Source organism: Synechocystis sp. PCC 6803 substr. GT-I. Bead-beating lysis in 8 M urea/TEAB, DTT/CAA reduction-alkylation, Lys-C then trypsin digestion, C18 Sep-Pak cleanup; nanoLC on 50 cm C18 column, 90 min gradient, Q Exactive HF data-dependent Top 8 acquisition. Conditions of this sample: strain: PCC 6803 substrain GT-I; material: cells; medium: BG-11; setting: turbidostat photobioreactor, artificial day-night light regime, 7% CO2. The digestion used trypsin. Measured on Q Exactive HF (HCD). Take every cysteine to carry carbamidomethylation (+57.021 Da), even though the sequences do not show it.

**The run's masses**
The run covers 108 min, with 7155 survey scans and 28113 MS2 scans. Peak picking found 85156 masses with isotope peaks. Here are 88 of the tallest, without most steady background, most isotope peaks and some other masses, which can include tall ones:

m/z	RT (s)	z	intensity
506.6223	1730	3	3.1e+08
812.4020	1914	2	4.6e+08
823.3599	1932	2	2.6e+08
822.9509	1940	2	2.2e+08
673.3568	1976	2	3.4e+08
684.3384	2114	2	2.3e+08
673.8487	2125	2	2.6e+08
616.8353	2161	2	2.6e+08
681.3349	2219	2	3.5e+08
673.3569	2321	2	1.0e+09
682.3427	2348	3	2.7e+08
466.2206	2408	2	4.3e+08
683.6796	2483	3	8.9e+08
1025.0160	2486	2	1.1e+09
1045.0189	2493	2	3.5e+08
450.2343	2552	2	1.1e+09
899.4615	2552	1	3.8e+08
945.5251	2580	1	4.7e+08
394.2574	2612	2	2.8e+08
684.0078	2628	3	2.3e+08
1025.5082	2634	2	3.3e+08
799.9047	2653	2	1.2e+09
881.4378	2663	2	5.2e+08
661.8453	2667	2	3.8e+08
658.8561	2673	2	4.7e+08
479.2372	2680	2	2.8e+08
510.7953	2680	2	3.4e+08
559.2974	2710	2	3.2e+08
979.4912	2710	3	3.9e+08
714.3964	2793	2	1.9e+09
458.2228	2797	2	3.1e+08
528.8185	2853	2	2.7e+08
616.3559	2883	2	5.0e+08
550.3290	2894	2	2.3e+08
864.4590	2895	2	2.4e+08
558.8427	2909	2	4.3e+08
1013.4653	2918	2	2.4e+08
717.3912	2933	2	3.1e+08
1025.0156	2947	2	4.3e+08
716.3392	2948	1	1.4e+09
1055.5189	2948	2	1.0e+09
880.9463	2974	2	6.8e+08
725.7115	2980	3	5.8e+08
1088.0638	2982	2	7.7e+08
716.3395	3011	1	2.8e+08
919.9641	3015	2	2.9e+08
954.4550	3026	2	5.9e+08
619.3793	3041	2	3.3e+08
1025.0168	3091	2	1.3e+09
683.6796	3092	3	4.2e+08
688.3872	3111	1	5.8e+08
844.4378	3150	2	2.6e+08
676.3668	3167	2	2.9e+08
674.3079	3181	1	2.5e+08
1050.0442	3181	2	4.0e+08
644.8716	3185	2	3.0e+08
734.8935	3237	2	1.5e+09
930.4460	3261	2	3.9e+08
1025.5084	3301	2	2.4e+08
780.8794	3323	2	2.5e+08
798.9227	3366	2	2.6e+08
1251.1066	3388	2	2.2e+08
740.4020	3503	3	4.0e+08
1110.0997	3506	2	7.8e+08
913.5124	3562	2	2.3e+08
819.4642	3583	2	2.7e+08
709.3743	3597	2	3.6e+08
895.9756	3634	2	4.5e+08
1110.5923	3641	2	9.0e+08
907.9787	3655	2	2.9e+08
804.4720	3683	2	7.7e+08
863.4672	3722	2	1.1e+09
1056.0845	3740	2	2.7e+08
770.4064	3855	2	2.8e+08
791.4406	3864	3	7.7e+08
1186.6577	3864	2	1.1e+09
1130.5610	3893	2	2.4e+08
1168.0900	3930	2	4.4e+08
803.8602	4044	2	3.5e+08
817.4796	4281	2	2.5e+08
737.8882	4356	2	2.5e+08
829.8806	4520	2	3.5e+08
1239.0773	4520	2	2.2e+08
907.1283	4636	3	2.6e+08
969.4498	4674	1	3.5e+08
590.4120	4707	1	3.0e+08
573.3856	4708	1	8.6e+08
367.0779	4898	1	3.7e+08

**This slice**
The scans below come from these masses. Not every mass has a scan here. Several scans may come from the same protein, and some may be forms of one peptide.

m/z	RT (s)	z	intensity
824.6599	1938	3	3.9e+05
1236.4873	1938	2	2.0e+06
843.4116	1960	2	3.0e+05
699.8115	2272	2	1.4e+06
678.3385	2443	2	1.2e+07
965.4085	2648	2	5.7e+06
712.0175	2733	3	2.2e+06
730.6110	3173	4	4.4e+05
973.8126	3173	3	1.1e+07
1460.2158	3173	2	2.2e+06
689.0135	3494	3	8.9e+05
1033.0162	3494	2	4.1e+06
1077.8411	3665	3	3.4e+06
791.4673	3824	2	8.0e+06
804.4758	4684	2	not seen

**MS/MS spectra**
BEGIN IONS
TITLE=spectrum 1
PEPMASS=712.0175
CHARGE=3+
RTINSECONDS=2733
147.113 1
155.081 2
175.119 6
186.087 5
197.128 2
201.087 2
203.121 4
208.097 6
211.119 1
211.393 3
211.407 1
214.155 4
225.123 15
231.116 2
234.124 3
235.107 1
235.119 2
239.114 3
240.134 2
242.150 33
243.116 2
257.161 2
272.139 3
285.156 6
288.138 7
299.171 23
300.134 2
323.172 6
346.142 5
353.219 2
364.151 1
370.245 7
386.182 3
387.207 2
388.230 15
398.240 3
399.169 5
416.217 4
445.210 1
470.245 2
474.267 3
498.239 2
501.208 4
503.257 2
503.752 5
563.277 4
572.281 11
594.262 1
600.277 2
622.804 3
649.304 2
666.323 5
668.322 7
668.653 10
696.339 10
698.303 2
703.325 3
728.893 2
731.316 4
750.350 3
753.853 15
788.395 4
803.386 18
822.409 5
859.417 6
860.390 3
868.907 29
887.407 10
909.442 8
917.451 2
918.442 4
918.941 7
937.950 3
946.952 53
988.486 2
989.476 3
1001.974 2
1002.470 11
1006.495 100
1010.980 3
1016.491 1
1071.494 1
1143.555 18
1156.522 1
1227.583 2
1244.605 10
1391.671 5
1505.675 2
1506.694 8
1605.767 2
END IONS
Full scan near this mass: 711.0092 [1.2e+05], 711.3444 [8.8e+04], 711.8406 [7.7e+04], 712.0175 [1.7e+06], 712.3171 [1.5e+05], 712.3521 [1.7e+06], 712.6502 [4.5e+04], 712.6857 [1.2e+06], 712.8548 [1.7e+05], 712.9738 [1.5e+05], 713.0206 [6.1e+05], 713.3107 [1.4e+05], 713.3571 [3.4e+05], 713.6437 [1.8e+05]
Fragment assignments:
m/z 175.119: y1
m/z 388.230: y3
m/z 503.257: y4
m/z 666.323: y5
m/z 822.409: y7
m/z 909.442: y8
m/z 1006.495: y9
m/z 503.752: y9^2+
m/z 1143.555: y10
m/z 572.281: y10^2+
m/z 1244.605: y11
m/z 622.804: y11^2+
m/z 1391.671: y12
m/z 696.339: y12^2+
m/z 1506.694: y13
m/z 753.853: y13^2+
m/z 1605.767: y14
m/z 803.386: y14^2+
m/z 868.907: y15^2+
m/z 918.442: y16^2+
m/z 946.952: y17^2+
m/z 1010.980: y18^2+
m/z 242.150: b2
m/z 299.171: b3
m/z 398.240: b4
m/z 257.161: y2-NH3
m/z 988.486: y9-H2O
m/z 989.476: y9-NH3
m/z 563.277: y10-H2O^2+
m/z 1227.583: y11-NH3
m/z 860.390: y15-NH3^2+
m/z 937.950: y17-H2O^2+
m/z 1001.974: y18-H2O^2+
m/z 1002.470: y18-NH3^2+
m/z 225.123: b2-NH3
m/z 214.155: a2
m/z 370.245: a4
m/z 186.087: int. QG
m/z 203.121: int. VM-CO
m/z 211.119: int. TH-CO
m/z 231.116: int. VM
m/z 235.119: int. HP
m/z 239.114: int. TH
m/z 285.156: int. QGV
m/z 288.138: int. GVM
m/z 346.142: int. MVD
m/z 364.151: int. DFT
m/z 386.182: int. FTH
m/z 387.207: int. GVMV
m/z 445.210: int. VMVD
m/z 501.208: int. DFTH
m/z 918.941: y16^2+ 13C
Candidate: IQGVMVDFTHPSGVYDNVR (confident)

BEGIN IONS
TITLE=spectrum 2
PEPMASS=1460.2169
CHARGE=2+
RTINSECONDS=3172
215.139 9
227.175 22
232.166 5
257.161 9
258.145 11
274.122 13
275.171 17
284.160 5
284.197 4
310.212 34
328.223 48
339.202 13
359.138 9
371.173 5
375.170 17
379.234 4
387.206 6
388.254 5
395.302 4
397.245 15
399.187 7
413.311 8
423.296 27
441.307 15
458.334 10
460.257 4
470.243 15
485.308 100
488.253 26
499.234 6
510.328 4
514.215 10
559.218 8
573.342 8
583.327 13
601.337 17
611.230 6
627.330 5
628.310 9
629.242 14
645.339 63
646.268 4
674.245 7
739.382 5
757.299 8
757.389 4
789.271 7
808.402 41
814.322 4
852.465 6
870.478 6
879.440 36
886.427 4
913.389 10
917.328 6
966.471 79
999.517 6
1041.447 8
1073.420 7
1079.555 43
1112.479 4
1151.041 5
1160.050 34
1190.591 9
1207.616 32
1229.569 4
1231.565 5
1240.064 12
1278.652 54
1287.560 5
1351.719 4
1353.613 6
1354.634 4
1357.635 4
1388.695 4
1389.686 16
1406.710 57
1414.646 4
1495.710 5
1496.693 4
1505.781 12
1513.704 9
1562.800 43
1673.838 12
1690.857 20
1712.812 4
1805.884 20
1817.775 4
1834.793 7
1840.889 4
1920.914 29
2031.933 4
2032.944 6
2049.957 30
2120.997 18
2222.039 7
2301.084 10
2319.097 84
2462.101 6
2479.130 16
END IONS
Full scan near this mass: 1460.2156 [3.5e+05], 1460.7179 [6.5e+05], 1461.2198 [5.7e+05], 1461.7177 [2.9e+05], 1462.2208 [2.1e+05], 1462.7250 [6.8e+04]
Fragment assignments:
m/z 275.171: y2
m/z 388.254: y3
m/z 485.308: y4
m/z 645.339: y5
m/z 808.402: y6
m/z 879.440: y7
m/z 966.471: y8
m/z 1079.555: y9
m/z 1207.616: y10
m/z 1278.652: y11
m/z 1406.710: y12
m/z 1505.781: y13
m/z 1562.800: y14
m/z 1690.857: y15
m/z 1805.884: y16
m/z 1920.914: y17
m/z 2049.957: y18
m/z 2120.997: y19
m/z 2222.039: y20
m/z 2319.097: y21
m/z 1160.050: y21^2+
m/z 2479.130: y22
m/z 1240.064: y22^2+
m/z 227.175: b2
m/z 328.223: b3
m/z 441.307: b4
m/z 601.337: b5
m/z 870.478: b8
m/z 999.517: b9
m/z 1229.569: b11
m/z 1357.635: b12
m/z 1414.646: b13
m/z 1712.812: b16
m/z 1840.889: b17
m/z 257.161: y2-H2O
m/z 258.145: y2-NH3
m/z 628.310: y5-NH3
m/z 1190.591: y10-NH3
m/z 1388.695: y12-H2O
m/z 1389.686: y12-NH3
m/z 1673.838: y15-NH3
m/z 2031.933: y18-H2O
m/z 2032.944: y18-NH3
m/z 2301.084: y21-H2O
m/z 1151.041: y21-H2O^2+
m/z 2462.101: y22-NH3
m/z 310.212: b3-H2O
m/z 423.296: b4-H2O
m/z 583.327: b5-H2O
m/z 852.465: b8-H2O
m/z 1495.710: b14-H2O
m/z 1496.693: b14-NH3
m/z 413.311: a4
m/z 573.342: a5
m/z 215.139: int. IT
m/z 274.122: int. LC
m/z 339.202: int. PIQ
m/z 359.138: int. CPT
m/z 371.173: int. LCP
m/z 375.170: int. TLC
m/z 399.187: int. PTAE
m/z 488.253: int. ITLC
m/z 499.234: int. CPIQ
m/z 514.215: int. PTAED
m/z 629.242: int. PTAEDD
Candidate: IITLCPTAEDDQGVQAQLSAYCPIQK (confident)

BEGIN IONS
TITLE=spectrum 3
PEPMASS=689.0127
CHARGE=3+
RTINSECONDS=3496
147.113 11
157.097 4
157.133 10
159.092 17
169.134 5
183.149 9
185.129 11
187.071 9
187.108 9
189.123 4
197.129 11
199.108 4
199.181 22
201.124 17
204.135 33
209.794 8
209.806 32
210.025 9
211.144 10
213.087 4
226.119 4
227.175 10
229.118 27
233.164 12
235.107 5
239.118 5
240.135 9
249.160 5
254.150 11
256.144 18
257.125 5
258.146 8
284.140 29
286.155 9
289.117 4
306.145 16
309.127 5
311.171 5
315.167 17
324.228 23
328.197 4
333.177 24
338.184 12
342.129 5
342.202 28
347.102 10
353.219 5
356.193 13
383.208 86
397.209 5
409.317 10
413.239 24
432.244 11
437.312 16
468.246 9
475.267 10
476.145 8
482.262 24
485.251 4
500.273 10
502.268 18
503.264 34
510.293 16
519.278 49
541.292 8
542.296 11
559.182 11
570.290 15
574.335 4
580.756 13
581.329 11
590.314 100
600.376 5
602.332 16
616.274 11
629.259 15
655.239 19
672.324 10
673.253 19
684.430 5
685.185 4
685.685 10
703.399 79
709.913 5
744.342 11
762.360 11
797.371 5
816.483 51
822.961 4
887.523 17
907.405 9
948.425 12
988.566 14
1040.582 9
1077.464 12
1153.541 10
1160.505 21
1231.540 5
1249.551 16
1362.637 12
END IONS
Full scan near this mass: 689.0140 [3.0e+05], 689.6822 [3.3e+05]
Fragment assignments:
m/z 147.113: y1
m/z 204.135: y2
m/z 333.177: y3
m/z 432.244: y4
m/z 519.278: y5
m/z 590.314: y6
m/z 703.399: y7
m/z 816.483: y8
m/z 887.523: y9
m/z 988.566: y10
m/z 157.097: b2
m/z 356.193: b5
m/z 503.264: b6
m/z 602.332: b7
m/z 762.360: b8
m/z 948.425: b10
m/z 1077.464: b11
m/z 1249.551: b13
m/z 1362.637: b14
m/z 187.108: y2-NH3
m/z 315.167: y3-H2O
m/z 338.184: b5-H2O
m/z 485.251: b6-H2O
m/z 1160.505: b12-H2O
m/z 1231.540: b13-H2O
m/z 328.197: a5
m/z 475.267: a6
m/z 574.335: a7
m/z 157.133: int. AL-CO
m/z 185.129: int. AL
m/z 187.071: int. GE
m/z 199.181: int. LI-CO
m/z 201.124: int. VE-CO
m/z 227.175: int. LI
m/z 229.118: int. VE
m/z 240.135: int. ASV-H2O
m/z 257.125: int. GAGA
m/z 258.146: int. ASV
m/z 347.102: int. CGE
m/z 476.145: int. CGEE
Candidate: VGAGAFVCGEETALIASVEGK (confident)

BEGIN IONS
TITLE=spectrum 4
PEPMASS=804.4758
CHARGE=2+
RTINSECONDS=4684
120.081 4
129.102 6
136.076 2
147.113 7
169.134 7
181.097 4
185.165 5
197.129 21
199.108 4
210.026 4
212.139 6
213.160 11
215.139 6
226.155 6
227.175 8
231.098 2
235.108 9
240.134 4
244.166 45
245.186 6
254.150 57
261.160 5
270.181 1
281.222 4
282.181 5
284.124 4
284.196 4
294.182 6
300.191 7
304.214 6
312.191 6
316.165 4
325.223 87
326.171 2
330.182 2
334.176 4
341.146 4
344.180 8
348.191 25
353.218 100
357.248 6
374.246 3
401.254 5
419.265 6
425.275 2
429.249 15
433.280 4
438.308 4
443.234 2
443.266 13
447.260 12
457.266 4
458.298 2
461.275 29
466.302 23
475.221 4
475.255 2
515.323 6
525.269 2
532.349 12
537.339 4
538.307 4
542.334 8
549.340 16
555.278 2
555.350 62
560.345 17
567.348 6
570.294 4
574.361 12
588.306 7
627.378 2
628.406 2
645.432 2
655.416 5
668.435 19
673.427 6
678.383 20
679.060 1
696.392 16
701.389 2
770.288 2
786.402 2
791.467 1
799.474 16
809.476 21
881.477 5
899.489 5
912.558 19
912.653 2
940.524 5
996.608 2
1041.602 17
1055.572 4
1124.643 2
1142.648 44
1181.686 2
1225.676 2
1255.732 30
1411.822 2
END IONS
Fragment assignments:
m/z 147.113: y1
m/z 244.166: y2
m/z 357.248: y3
m/z 458.298: y4
m/z 555.350: y5
m/z 668.435: y6
m/z 799.474: y7
m/z 912.558: y8
m/z 1041.602: y9
m/z 1142.648: y10
m/z 1255.732: y11
m/z 1411.822: y13
m/z 197.129: b2
m/z 254.150: b3
m/z 353.218: b4
m/z 466.302: b5
m/z 567.348: b6
m/z 696.392: b7
m/z 809.476: b8
m/z 940.524: b9
m/z 129.102: y1-H2O
m/z 537.339: y5-H2O
m/z 1124.643: y10-H2O
m/z 549.340: b6-H2O
m/z 678.383: b7-H2O
m/z 791.467: b8-H2O
m/z 169.134: a2
m/z 226.155: a3
m/z 325.223: a4
m/z 438.308: a5
m/z 181.097: int. PT-H2O
m/z 185.165: int. VI-CO
m/z 199.108: int. PT
m/z 213.160: int. VI
m/z 215.139: int. IT
m/z 231.098: int. TE
m/z 270.181: int. GVI
m/z 294.182: int. LPT-H2O
m/z 312.191: int. LPT
m/z 326.171: int. ITE-H2O
m/z 344.180: int. ITE
m/z 425.275: int. LPTL
m/z 443.234: int. MLPT
m/z 457.266: int. ITEL
m/z 475.221: int. TELM
Candidate: [Delta:H(2)C(2)]-IGGVITELMLPTLPK (fairly confident)

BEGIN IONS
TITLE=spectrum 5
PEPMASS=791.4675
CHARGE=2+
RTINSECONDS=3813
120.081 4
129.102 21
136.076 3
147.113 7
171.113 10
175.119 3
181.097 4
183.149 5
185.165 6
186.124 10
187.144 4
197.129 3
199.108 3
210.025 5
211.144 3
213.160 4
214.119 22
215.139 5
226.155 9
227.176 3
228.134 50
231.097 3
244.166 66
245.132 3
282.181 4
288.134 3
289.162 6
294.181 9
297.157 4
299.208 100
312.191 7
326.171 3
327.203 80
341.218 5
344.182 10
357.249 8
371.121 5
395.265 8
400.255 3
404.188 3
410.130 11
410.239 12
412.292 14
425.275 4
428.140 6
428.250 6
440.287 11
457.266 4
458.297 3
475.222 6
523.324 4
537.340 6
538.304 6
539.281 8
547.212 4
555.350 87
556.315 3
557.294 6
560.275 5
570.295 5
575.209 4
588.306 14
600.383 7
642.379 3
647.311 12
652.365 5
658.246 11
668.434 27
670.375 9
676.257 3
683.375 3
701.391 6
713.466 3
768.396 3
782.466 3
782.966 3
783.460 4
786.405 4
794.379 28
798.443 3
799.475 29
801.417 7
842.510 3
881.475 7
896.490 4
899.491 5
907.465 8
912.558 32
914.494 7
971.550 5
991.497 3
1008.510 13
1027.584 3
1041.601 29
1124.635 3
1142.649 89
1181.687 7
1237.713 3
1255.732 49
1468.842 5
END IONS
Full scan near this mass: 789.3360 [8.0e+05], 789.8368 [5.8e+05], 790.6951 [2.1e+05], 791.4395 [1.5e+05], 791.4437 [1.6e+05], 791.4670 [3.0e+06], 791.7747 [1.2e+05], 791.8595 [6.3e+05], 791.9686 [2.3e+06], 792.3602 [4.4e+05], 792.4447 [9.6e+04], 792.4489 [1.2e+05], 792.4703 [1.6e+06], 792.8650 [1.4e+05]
Relative to scan 4, the neutral mass is about 26.02 Da lighter. Shared peaks include that scan's y4, y5, y6, y7, y8, y9, y10 and y11. Shifted by that mass: scan 4's b2 to 171.113, b3 to 228.134, b4 to 327.203, b5 to 440.287, b7 to 670.375.
Fragment assignments:
m/z 147.113: y1
m/z 244.166: y2
m/z 357.249: y3
m/z 458.297: y4
m/z 555.350: y5
m/z 668.434: y6
m/z 799.475: y7
m/z 912.558: y8
m/z 1041.601: y9
m/z 1142.649: y10
m/z 1255.732: y11
m/z 1468.842: y14
m/z 171.113: b2
m/z 228.134: b3
m/z 327.203: b4
m/z 440.287: b5
m/z 670.375: b7
m/z 783.460: b8
m/z 914.494: b9
m/z 1027.584: b10
m/z 1124.635: b11
m/z 129.102: y1-H2O
m/z 226.155: y2-H2O
m/z 537.340: y5-H2O
m/z 1237.713: y11-H2O
m/z 523.324: b6-H2O
m/z 652.365: b7-H2O
m/z 896.490: b9-H2O
m/z 299.208: a4
m/z 412.292: a5
m/z 642.379: a7
m/z 782.466: parent-H2O^2+
m/z 181.097: int. PT-H2O
m/z 183.149: int. LP-CO
m/z 187.144: int. IT-CO
m/z 197.129: int. IT-H2O
m/z 199.108: int. PT
m/z 211.144: int. LP
m/z 214.119: int. GGV
m/z 215.139: int. IT
m/z 231.097: int. TE
m/z 245.132: int. LM
m/z 294.181: int. LPT-H2O
m/z 312.191: int. LPT
m/z 326.171: int. ITE-H2O
m/z 344.182: int. ITE
m/z 425.275: int. LPTL
m/z 457.266: int. ITEL
m/z 475.222: int. TELM
m/z 782.966: parent-H2O^2+ 13C
Candidate: IGGVITELMLPTLPK (confident)
Probably mixed in: LVTYGVVSGDVTPIEEIGLVGVR [z=3] - y1 175.119, b2 213.160, y6 600.383, y7 713.466, y8 842.510, y9 971.550, y11 1181.687

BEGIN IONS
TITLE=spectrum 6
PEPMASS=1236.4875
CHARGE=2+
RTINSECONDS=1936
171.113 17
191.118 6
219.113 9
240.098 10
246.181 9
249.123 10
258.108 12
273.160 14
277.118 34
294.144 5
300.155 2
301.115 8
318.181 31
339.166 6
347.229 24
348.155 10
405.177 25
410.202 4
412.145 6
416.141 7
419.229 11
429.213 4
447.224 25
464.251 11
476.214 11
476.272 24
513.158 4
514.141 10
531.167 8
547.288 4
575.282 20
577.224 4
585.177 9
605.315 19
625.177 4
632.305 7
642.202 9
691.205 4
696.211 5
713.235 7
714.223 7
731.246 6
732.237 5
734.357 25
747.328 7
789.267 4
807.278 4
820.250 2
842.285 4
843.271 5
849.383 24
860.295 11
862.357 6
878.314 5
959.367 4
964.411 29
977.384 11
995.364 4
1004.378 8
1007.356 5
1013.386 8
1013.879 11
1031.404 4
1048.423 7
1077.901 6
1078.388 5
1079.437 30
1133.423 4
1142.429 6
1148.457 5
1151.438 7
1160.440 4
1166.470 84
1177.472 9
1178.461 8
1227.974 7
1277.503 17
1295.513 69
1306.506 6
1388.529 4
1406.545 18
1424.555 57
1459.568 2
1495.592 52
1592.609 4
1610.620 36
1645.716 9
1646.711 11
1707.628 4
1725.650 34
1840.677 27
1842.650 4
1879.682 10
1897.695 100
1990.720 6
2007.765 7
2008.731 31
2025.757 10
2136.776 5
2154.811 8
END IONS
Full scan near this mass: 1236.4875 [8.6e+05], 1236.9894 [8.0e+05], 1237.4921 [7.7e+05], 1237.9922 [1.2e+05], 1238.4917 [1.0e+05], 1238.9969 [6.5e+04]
Fragment assignments:
m/z 246.181: y2
m/z 347.229: y3
m/z 476.272: y4
m/z 605.315: y5
m/z 734.357: y6
m/z 849.383: y7
m/z 964.411: y8
m/z 1079.437: y9
m/z 1166.470: y10
m/z 1295.513: y11
m/z 1424.555: y12
m/z 1495.592: y13
m/z 1610.620: y14
m/z 1725.650: y15
m/z 1840.677: y16
m/z 1897.695: y17
m/z 2025.757: y18
m/z 1013.386: y18^2+
m/z 2154.811: y19
m/z 1077.901: y19^2+
m/z 1151.438: y20^2+
m/z 171.113: b2
m/z 318.181: b3
m/z 447.224: b4
m/z 575.282: b5
m/z 632.305: b6
m/z 747.328: b7
m/z 862.357: b8
m/z 977.384: b9
m/z 1048.423: b10
m/z 1177.472: b11
m/z 1306.506: b12
m/z 1148.457: y10-H2O
m/z 1277.503: y11-H2O
m/z 1406.545: y12-H2O
m/z 1592.609: y14-H2O
m/z 1707.628: y15-H2O
m/z 1879.682: y17-H2O
m/z 2008.731: y18-NH3
m/z 1004.378: y18-H2O^2+
m/z 2136.776: y19-H2O
m/z 1142.429: y20-H2O^2+
m/z 429.213: b4-H2O
m/z 959.367: b9-H2O
m/z 1031.404: b10-NH3
m/z 1160.440: b11-NH3
m/z 419.229: a4
m/z 547.288: a5
m/z 1227.974: parent-NH3^2+
m/z 191.118: int. AF-CO
m/z 219.113: int. AF
m/z 240.098: int. EQ-H2O
m/z 249.123: int. FE-CO
m/z 258.108: int. EQ
m/z 277.118: int. FE
m/z 301.115: int. QGD
m/z 348.155: int. AFE
m/z 405.177: int. FEQ
m/z 416.141: int. QGDD
m/z 476.214: int. AFEQ
m/z 1013.879: y18^2+ 13C
Candidate: VAFEQGDDDAEESDDDEEETVK (confident)

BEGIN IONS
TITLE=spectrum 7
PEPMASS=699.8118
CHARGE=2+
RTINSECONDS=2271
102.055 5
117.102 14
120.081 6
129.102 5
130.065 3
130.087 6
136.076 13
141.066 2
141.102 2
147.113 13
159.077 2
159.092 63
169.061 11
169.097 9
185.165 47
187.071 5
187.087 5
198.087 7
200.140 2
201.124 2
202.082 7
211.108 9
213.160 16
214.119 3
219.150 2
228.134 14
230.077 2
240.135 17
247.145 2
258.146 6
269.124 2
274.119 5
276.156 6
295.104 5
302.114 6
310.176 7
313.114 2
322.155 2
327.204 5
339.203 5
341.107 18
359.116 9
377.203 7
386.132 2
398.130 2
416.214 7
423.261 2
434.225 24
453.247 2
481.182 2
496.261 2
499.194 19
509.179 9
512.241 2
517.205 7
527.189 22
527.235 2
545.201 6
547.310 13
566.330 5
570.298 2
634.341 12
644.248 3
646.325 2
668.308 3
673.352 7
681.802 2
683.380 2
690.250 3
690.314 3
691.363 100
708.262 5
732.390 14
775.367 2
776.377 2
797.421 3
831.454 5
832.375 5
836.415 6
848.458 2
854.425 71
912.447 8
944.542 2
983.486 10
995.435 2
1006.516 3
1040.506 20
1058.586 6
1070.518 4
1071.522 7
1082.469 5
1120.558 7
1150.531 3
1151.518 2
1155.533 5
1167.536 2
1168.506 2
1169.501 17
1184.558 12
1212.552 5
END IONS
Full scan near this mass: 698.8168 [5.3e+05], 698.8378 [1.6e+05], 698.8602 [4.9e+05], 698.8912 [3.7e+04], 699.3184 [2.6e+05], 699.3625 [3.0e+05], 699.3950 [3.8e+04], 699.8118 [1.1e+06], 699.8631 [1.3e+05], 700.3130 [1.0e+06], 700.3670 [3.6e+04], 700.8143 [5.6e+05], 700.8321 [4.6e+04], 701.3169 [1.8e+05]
Fragment assignments:
m/z 147.113: y1
m/z 276.156: y2
m/z 377.203: y3
m/z 434.225: y4
m/z 547.310: y5
m/z 634.341: y6
m/z 691.363: y7
m/z 854.425: y8
m/z 1040.506: y9
m/z 1155.533: y10
m/z 1212.552: y11
m/z 187.071: b2
m/z 359.116: b4
m/z 545.201: b5
m/z 708.262: b6
m/z 129.102: y1-H2O
m/z 130.087: y1-NH3
m/z 258.146: y2-H2O
m/z 416.214: y4-H2O
m/z 673.352: y7-H2O
m/z 836.415: y8-H2O
m/z 512.241: y9-NH3^2+
m/z 169.061: b2-H2O
m/z 341.107: b4-H2O
m/z 527.189: b5-H2O
m/z 690.250: b6-H2O
m/z 102.055: a1
m/z 159.077: a2
m/z 517.205: a5
m/z 201.124: int. SI
m/z 230.077: int. GGD
m/z 274.119: int. DW-CO
m/z 302.114: int. DW
m/z 136.076: Imm-Y
m/z 159.092: Imm-W
Candidate: EGGDWYGSIGTEK (confident)
Probably mixed in: LVNSADNLM[Oxidation]IYK [z=2] - b2 213.160, y2 310.176, b3 327.204, y3 423.261, y4 570.298, y5 683.380, y6 797.421, y7 912.447, y8 983.486, y9 1070.518, y10 1184.558

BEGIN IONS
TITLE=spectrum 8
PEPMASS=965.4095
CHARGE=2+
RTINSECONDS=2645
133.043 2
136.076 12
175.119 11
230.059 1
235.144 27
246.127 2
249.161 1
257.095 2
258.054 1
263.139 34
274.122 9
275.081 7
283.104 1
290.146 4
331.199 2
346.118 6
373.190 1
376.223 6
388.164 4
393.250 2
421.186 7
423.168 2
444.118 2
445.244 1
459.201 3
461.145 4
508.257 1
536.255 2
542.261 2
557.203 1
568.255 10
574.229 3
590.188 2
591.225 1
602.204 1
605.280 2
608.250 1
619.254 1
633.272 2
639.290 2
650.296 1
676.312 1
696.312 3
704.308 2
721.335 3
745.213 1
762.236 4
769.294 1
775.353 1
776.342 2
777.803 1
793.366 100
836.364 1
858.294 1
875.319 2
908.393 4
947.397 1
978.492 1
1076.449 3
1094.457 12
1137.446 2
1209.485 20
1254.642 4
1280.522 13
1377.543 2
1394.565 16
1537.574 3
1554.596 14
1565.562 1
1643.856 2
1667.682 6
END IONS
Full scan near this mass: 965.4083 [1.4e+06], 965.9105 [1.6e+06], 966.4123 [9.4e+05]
Fragment assignments:
m/z 175.119: y1
m/z 290.146: y2
m/z 421.186: y3
m/z 568.255: y4
m/z 639.290: y5
m/z 696.312: y6
m/z 793.366: y7
m/z 908.393: y8
m/z 1094.457: y10
m/z 1209.485: y11
m/z 1280.522: y12
m/z 1394.565: y13
m/z 1554.596: y14
m/z 777.803: y14^2+
m/z 1667.682: y15
m/z 263.139: b2
m/z 376.223: b3
m/z 536.255: b4
m/z 650.296: b5
m/z 721.335: b6
m/z 836.364: b7
m/z 1137.446: b10
m/z 775.353: y7-H2O
m/z 776.342: y7-NH3
m/z 1076.449: y10-H2O
m/z 1377.543: y13-NH3
m/z 1537.574: y14-NH3
m/z 769.294: y14-NH3^2+
m/z 633.272: b5-NH3
m/z 704.308: b6-NH3
m/z 947.397: b8-H2O
m/z 235.144: a2
m/z 508.257: a4
m/z 246.127: int. IC-CO
m/z 274.122: int. IC
m/z 275.081: int. CN
m/z 346.118: int. CNA
m/z 373.190: int. VIC
m/z 388.164: int. ICN
m/z 459.201: int. ICNA
m/z 461.145: int. CNAD
m/z 619.254: int. PGAFMD
m/z 133.043: Imm-C(cam)
m/z 136.076: Imm-Y
Candidate: YVICNADEGDPGAFMDR (confident)

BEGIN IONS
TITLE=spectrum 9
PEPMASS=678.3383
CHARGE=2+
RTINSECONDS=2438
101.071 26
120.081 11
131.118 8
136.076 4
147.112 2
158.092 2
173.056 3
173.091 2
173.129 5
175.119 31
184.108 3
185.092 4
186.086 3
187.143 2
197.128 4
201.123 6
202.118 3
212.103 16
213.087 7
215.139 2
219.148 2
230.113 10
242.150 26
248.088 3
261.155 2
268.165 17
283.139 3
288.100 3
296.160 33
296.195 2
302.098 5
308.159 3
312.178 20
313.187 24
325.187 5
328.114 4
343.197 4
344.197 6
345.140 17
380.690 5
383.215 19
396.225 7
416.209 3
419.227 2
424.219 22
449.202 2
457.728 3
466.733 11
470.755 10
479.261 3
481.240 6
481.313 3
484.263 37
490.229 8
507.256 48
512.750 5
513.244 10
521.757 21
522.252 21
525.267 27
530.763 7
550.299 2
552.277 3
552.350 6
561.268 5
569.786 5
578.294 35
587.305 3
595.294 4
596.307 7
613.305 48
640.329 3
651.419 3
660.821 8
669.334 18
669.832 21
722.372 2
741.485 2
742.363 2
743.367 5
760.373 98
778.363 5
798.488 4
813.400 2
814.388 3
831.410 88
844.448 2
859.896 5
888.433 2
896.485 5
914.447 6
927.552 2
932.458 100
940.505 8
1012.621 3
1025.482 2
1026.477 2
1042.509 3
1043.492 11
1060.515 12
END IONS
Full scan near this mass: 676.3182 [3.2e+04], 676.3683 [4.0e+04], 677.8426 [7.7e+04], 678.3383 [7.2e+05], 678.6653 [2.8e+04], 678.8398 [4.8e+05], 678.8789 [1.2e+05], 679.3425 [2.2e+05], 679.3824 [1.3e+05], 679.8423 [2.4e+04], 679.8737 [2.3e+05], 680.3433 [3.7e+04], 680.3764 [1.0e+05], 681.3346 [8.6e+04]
Fragment assignments:
m/z 175.119: y1
m/z 312.178: y2
m/z 383.215: y3
m/z 484.263: y4
m/z 613.305: y5
m/z 760.373: y6
m/z 380.690: y6^2+
m/z 831.410: y7
m/z 416.209: y7^2+
m/z 932.458: y8
m/z 466.733: y8^2+
m/z 1060.515: y9
m/z 530.763: y9^2+
m/z 587.305: y10^2+
m/z 296.160: b3
m/z 424.219: b4
m/z 525.267: b5
m/z 596.307: b6
m/z 743.367: b7
m/z 158.092: y1-NH3
m/z 595.294: y5-H2O
m/z 742.363: y6-H2O
m/z 813.400: y7-H2O
m/z 814.388: y7-NH3
m/z 914.447: y8-H2O
m/z 457.728: y8-H2O^2+
m/z 1042.509: y9-H2O
m/z 1043.492: y9-NH3
m/z 521.757: y9-H2O^2+
m/z 522.252: y9-NH3^2+
m/z 507.256: b5-H2O
m/z 578.294: b6-H2O
m/z 268.165: a3
m/z 396.225: a4
m/z 669.334: parent-H2O^2+
m/z 669.832: parent-NH3^2+
m/z 173.091: int. TA
m/z 202.118: int. QT-CO
m/z 212.103: int. QT-H2O
m/z 230.113: int. QT
m/z 242.150: int. LQ
m/z 313.187: int. ALQ
m/z 325.187: int. LQT-H2O
m/z 343.197: int. LQT
m/z 449.202: int. TAFE
m/z 101.071: Imm-Q
m/z 120.081: Imm-F
Candidate: [Gln->pyro-Glu]-QALQTAFETAHR (confident)

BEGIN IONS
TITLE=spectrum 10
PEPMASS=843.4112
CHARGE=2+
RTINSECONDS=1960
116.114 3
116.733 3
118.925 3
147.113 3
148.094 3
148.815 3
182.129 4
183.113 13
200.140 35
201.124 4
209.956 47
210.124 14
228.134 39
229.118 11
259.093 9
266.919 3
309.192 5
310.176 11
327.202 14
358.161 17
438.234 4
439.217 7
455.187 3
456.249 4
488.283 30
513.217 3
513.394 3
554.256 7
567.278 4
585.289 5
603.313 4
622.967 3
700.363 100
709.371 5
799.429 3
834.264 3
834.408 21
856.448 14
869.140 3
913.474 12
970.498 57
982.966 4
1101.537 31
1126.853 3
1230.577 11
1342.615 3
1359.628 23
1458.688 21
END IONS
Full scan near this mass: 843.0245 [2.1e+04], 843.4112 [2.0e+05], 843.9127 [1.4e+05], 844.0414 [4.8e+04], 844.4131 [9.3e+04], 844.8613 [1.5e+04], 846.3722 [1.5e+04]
Fragment assignments:
m/z 147.113: y1
m/z 488.283: y5
m/z 603.313: y6
m/z 700.363: y7
m/z 799.429: y8
m/z 856.448: y9
m/z 913.474: y10
m/z 970.498: y11
m/z 1101.537: y12
m/z 1230.577: y13
m/z 1359.628: y14
m/z 1458.688: y15
m/z 228.134: b2
m/z 327.202: b3
m/z 456.249: b4
m/z 585.289: b5
m/z 210.124: b2-H2O
m/z 309.192: b3-H2O
m/z 310.176: b3-NH3
m/z 438.234: b4-H2O
m/z 439.217: b4-NH3
m/z 567.278: b5-H2O
m/z 200.140: a2
m/z 834.408: parent-H2O^2+
m/z 201.124: int. VE-CO
m/z 229.118: int. VE
m/z 259.093: int. EE
m/z 358.161: int. VEE
m/z 455.187: int. PN[Deamidated]GGQ
m/z 554.256: int. PN[Deamidated]GGQV
Candidate: QVVEEMGGGVPN[Deamidated]GGQVK (confident)

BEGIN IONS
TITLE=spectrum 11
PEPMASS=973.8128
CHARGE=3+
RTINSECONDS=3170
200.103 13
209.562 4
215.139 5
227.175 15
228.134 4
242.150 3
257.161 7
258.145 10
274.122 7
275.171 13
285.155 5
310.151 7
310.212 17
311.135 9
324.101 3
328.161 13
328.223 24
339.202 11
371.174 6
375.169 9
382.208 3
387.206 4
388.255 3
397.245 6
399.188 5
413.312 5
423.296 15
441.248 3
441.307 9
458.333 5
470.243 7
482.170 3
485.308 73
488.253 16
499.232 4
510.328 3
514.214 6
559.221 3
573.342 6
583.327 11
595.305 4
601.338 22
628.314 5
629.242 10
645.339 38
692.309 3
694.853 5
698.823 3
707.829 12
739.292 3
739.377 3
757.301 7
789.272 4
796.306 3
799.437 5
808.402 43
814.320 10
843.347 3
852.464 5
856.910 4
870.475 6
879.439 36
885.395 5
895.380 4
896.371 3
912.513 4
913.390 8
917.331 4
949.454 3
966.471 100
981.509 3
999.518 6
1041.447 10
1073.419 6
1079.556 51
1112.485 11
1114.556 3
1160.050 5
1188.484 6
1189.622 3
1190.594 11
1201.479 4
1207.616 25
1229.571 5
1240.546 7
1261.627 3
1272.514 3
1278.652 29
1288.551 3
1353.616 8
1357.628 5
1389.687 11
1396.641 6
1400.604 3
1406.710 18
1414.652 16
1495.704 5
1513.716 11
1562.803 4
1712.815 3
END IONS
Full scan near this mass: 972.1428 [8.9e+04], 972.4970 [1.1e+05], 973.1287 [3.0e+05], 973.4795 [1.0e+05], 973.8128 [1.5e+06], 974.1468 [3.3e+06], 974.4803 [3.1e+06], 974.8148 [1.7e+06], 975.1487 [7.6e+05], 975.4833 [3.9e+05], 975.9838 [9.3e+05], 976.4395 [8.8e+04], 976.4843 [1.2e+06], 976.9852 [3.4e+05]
The same neutral mass as scan 2, at another charge and at about the same time. Recurring here: scan 2's y7, y8, y9, y10, y11, y12, y14 and y21^2+.
Fragment assignments:
m/z 275.171: y2
m/z 388.255: y3
m/z 485.308: y4
m/z 645.339: y5
m/z 808.402: y6
m/z 879.439: y7
m/z 966.471: y8
m/z 1079.556: y9
m/z 1207.616: y10
m/z 1278.652: y11
m/z 1406.710: y12
m/z 1562.803: y14
m/z 1160.050: y21^2+
m/z 227.175: b2
m/z 328.223: b3
m/z 441.307: b4
m/z 601.338: b5
m/z 799.437: b7
m/z 870.475: b8
m/z 999.518: b9
m/z 1229.571: b11
m/z 1357.628: b12
m/z 1414.652: b13
m/z 1513.716: b14
m/z 1712.815: b16
m/z 257.161: y2-H2O
m/z 258.145: y2-NH3
m/z 628.314: y5-NH3
m/z 1190.594: y10-NH3
m/z 595.305: y10-H2O^2+
m/z 1261.627: y11-NH3
m/z 1389.687: y12-NH3
m/z 694.853: y12-H2O^2+
m/z 310.212: b3-H2O
m/z 423.296: b4-H2O
m/z 583.327: b5-H2O
m/z 852.464: b8-H2O
m/z 981.509: b9-H2O
m/z 1396.641: b13-H2O
m/z 1495.704: b14-H2O
m/z 413.312: a4
m/z 573.342: a5
m/z 200.103: int. QA
m/z 215.139: int. IT
m/z 228.134: int. VQ
m/z 242.150: int. QL
m/z 274.122: int. LC
m/z 285.155: int. QGV
m/z 324.101: int. YC
m/z 328.161: int. QAQ
m/z 339.202: int. PIQ
m/z 371.174: int. LCP
m/z 375.169: int. TLC
m/z 399.188: int. PTAE
m/z 441.248: int. QAQL
m/z 482.170: int. SAYC
m/z 488.253: int. ITLC
m/z 499.232: int. CPIQ
m/z 514.214: int. PTAED
m/z 629.242: int. PTAEDD
Candidate: IITLCPTAEDDQGVQAQLSAYCPIQK (confident)

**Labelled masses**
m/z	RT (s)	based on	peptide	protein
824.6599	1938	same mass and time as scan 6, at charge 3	VAFEQGDDDAEESDDDEEETVK	Slr6096 protein (Q6YRQ8)
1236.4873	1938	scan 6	VAFEQGDDDAEESDDDEEETVK	Slr6096 protein (Q6YRQ8)
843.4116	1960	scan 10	QVVEEMGGGVPN[Deamidated]GGQVK	hoxF
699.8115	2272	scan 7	EGGDWYGSIGTEK	hoxF
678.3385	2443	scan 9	[Gln->pyro-Glu]-QALQTAFETAHR	opcA
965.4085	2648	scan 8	YVICNADEGDPGAFMDR	hoxF
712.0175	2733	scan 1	IQGVMVDFTHPSGVYDNVR	dapB
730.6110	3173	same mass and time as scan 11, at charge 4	IITLCPTAEDDQGVQAQLSAYCPIQK	opcA
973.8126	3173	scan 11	IITLCPTAEDDQGVQAQLSAYCPIQK	opcA
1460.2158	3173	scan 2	IITLCPTAEDDQGVQAQLSAYCPIQK	opcA
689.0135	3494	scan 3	VGAGAFVCGEETALIASVEGK	hoxF
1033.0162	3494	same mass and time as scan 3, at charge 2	VGAGAFVCGEETALIASVEGK	hoxF
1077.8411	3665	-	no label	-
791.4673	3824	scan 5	IGGVITELMLPTLPK	opcA
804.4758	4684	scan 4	[Delta:H(2)C(2)]-IGGVITELMLPTLPK	opcA

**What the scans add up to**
- Scans 2, 4, 5, 9 and 11: 3 peptides of Putative OxPP cycle protein OpcA (opcA, P73720). These scans cover residues 124-135, 171-196 and 220-234 of its 475 residues.
- Scans 3, 7, 8 and 10: 4 peptides of Hydrogenase subunit (hoxF, P74024). These scans cover residues 195-211, 282-302, 340-352 and 381-397 of its 533 residues.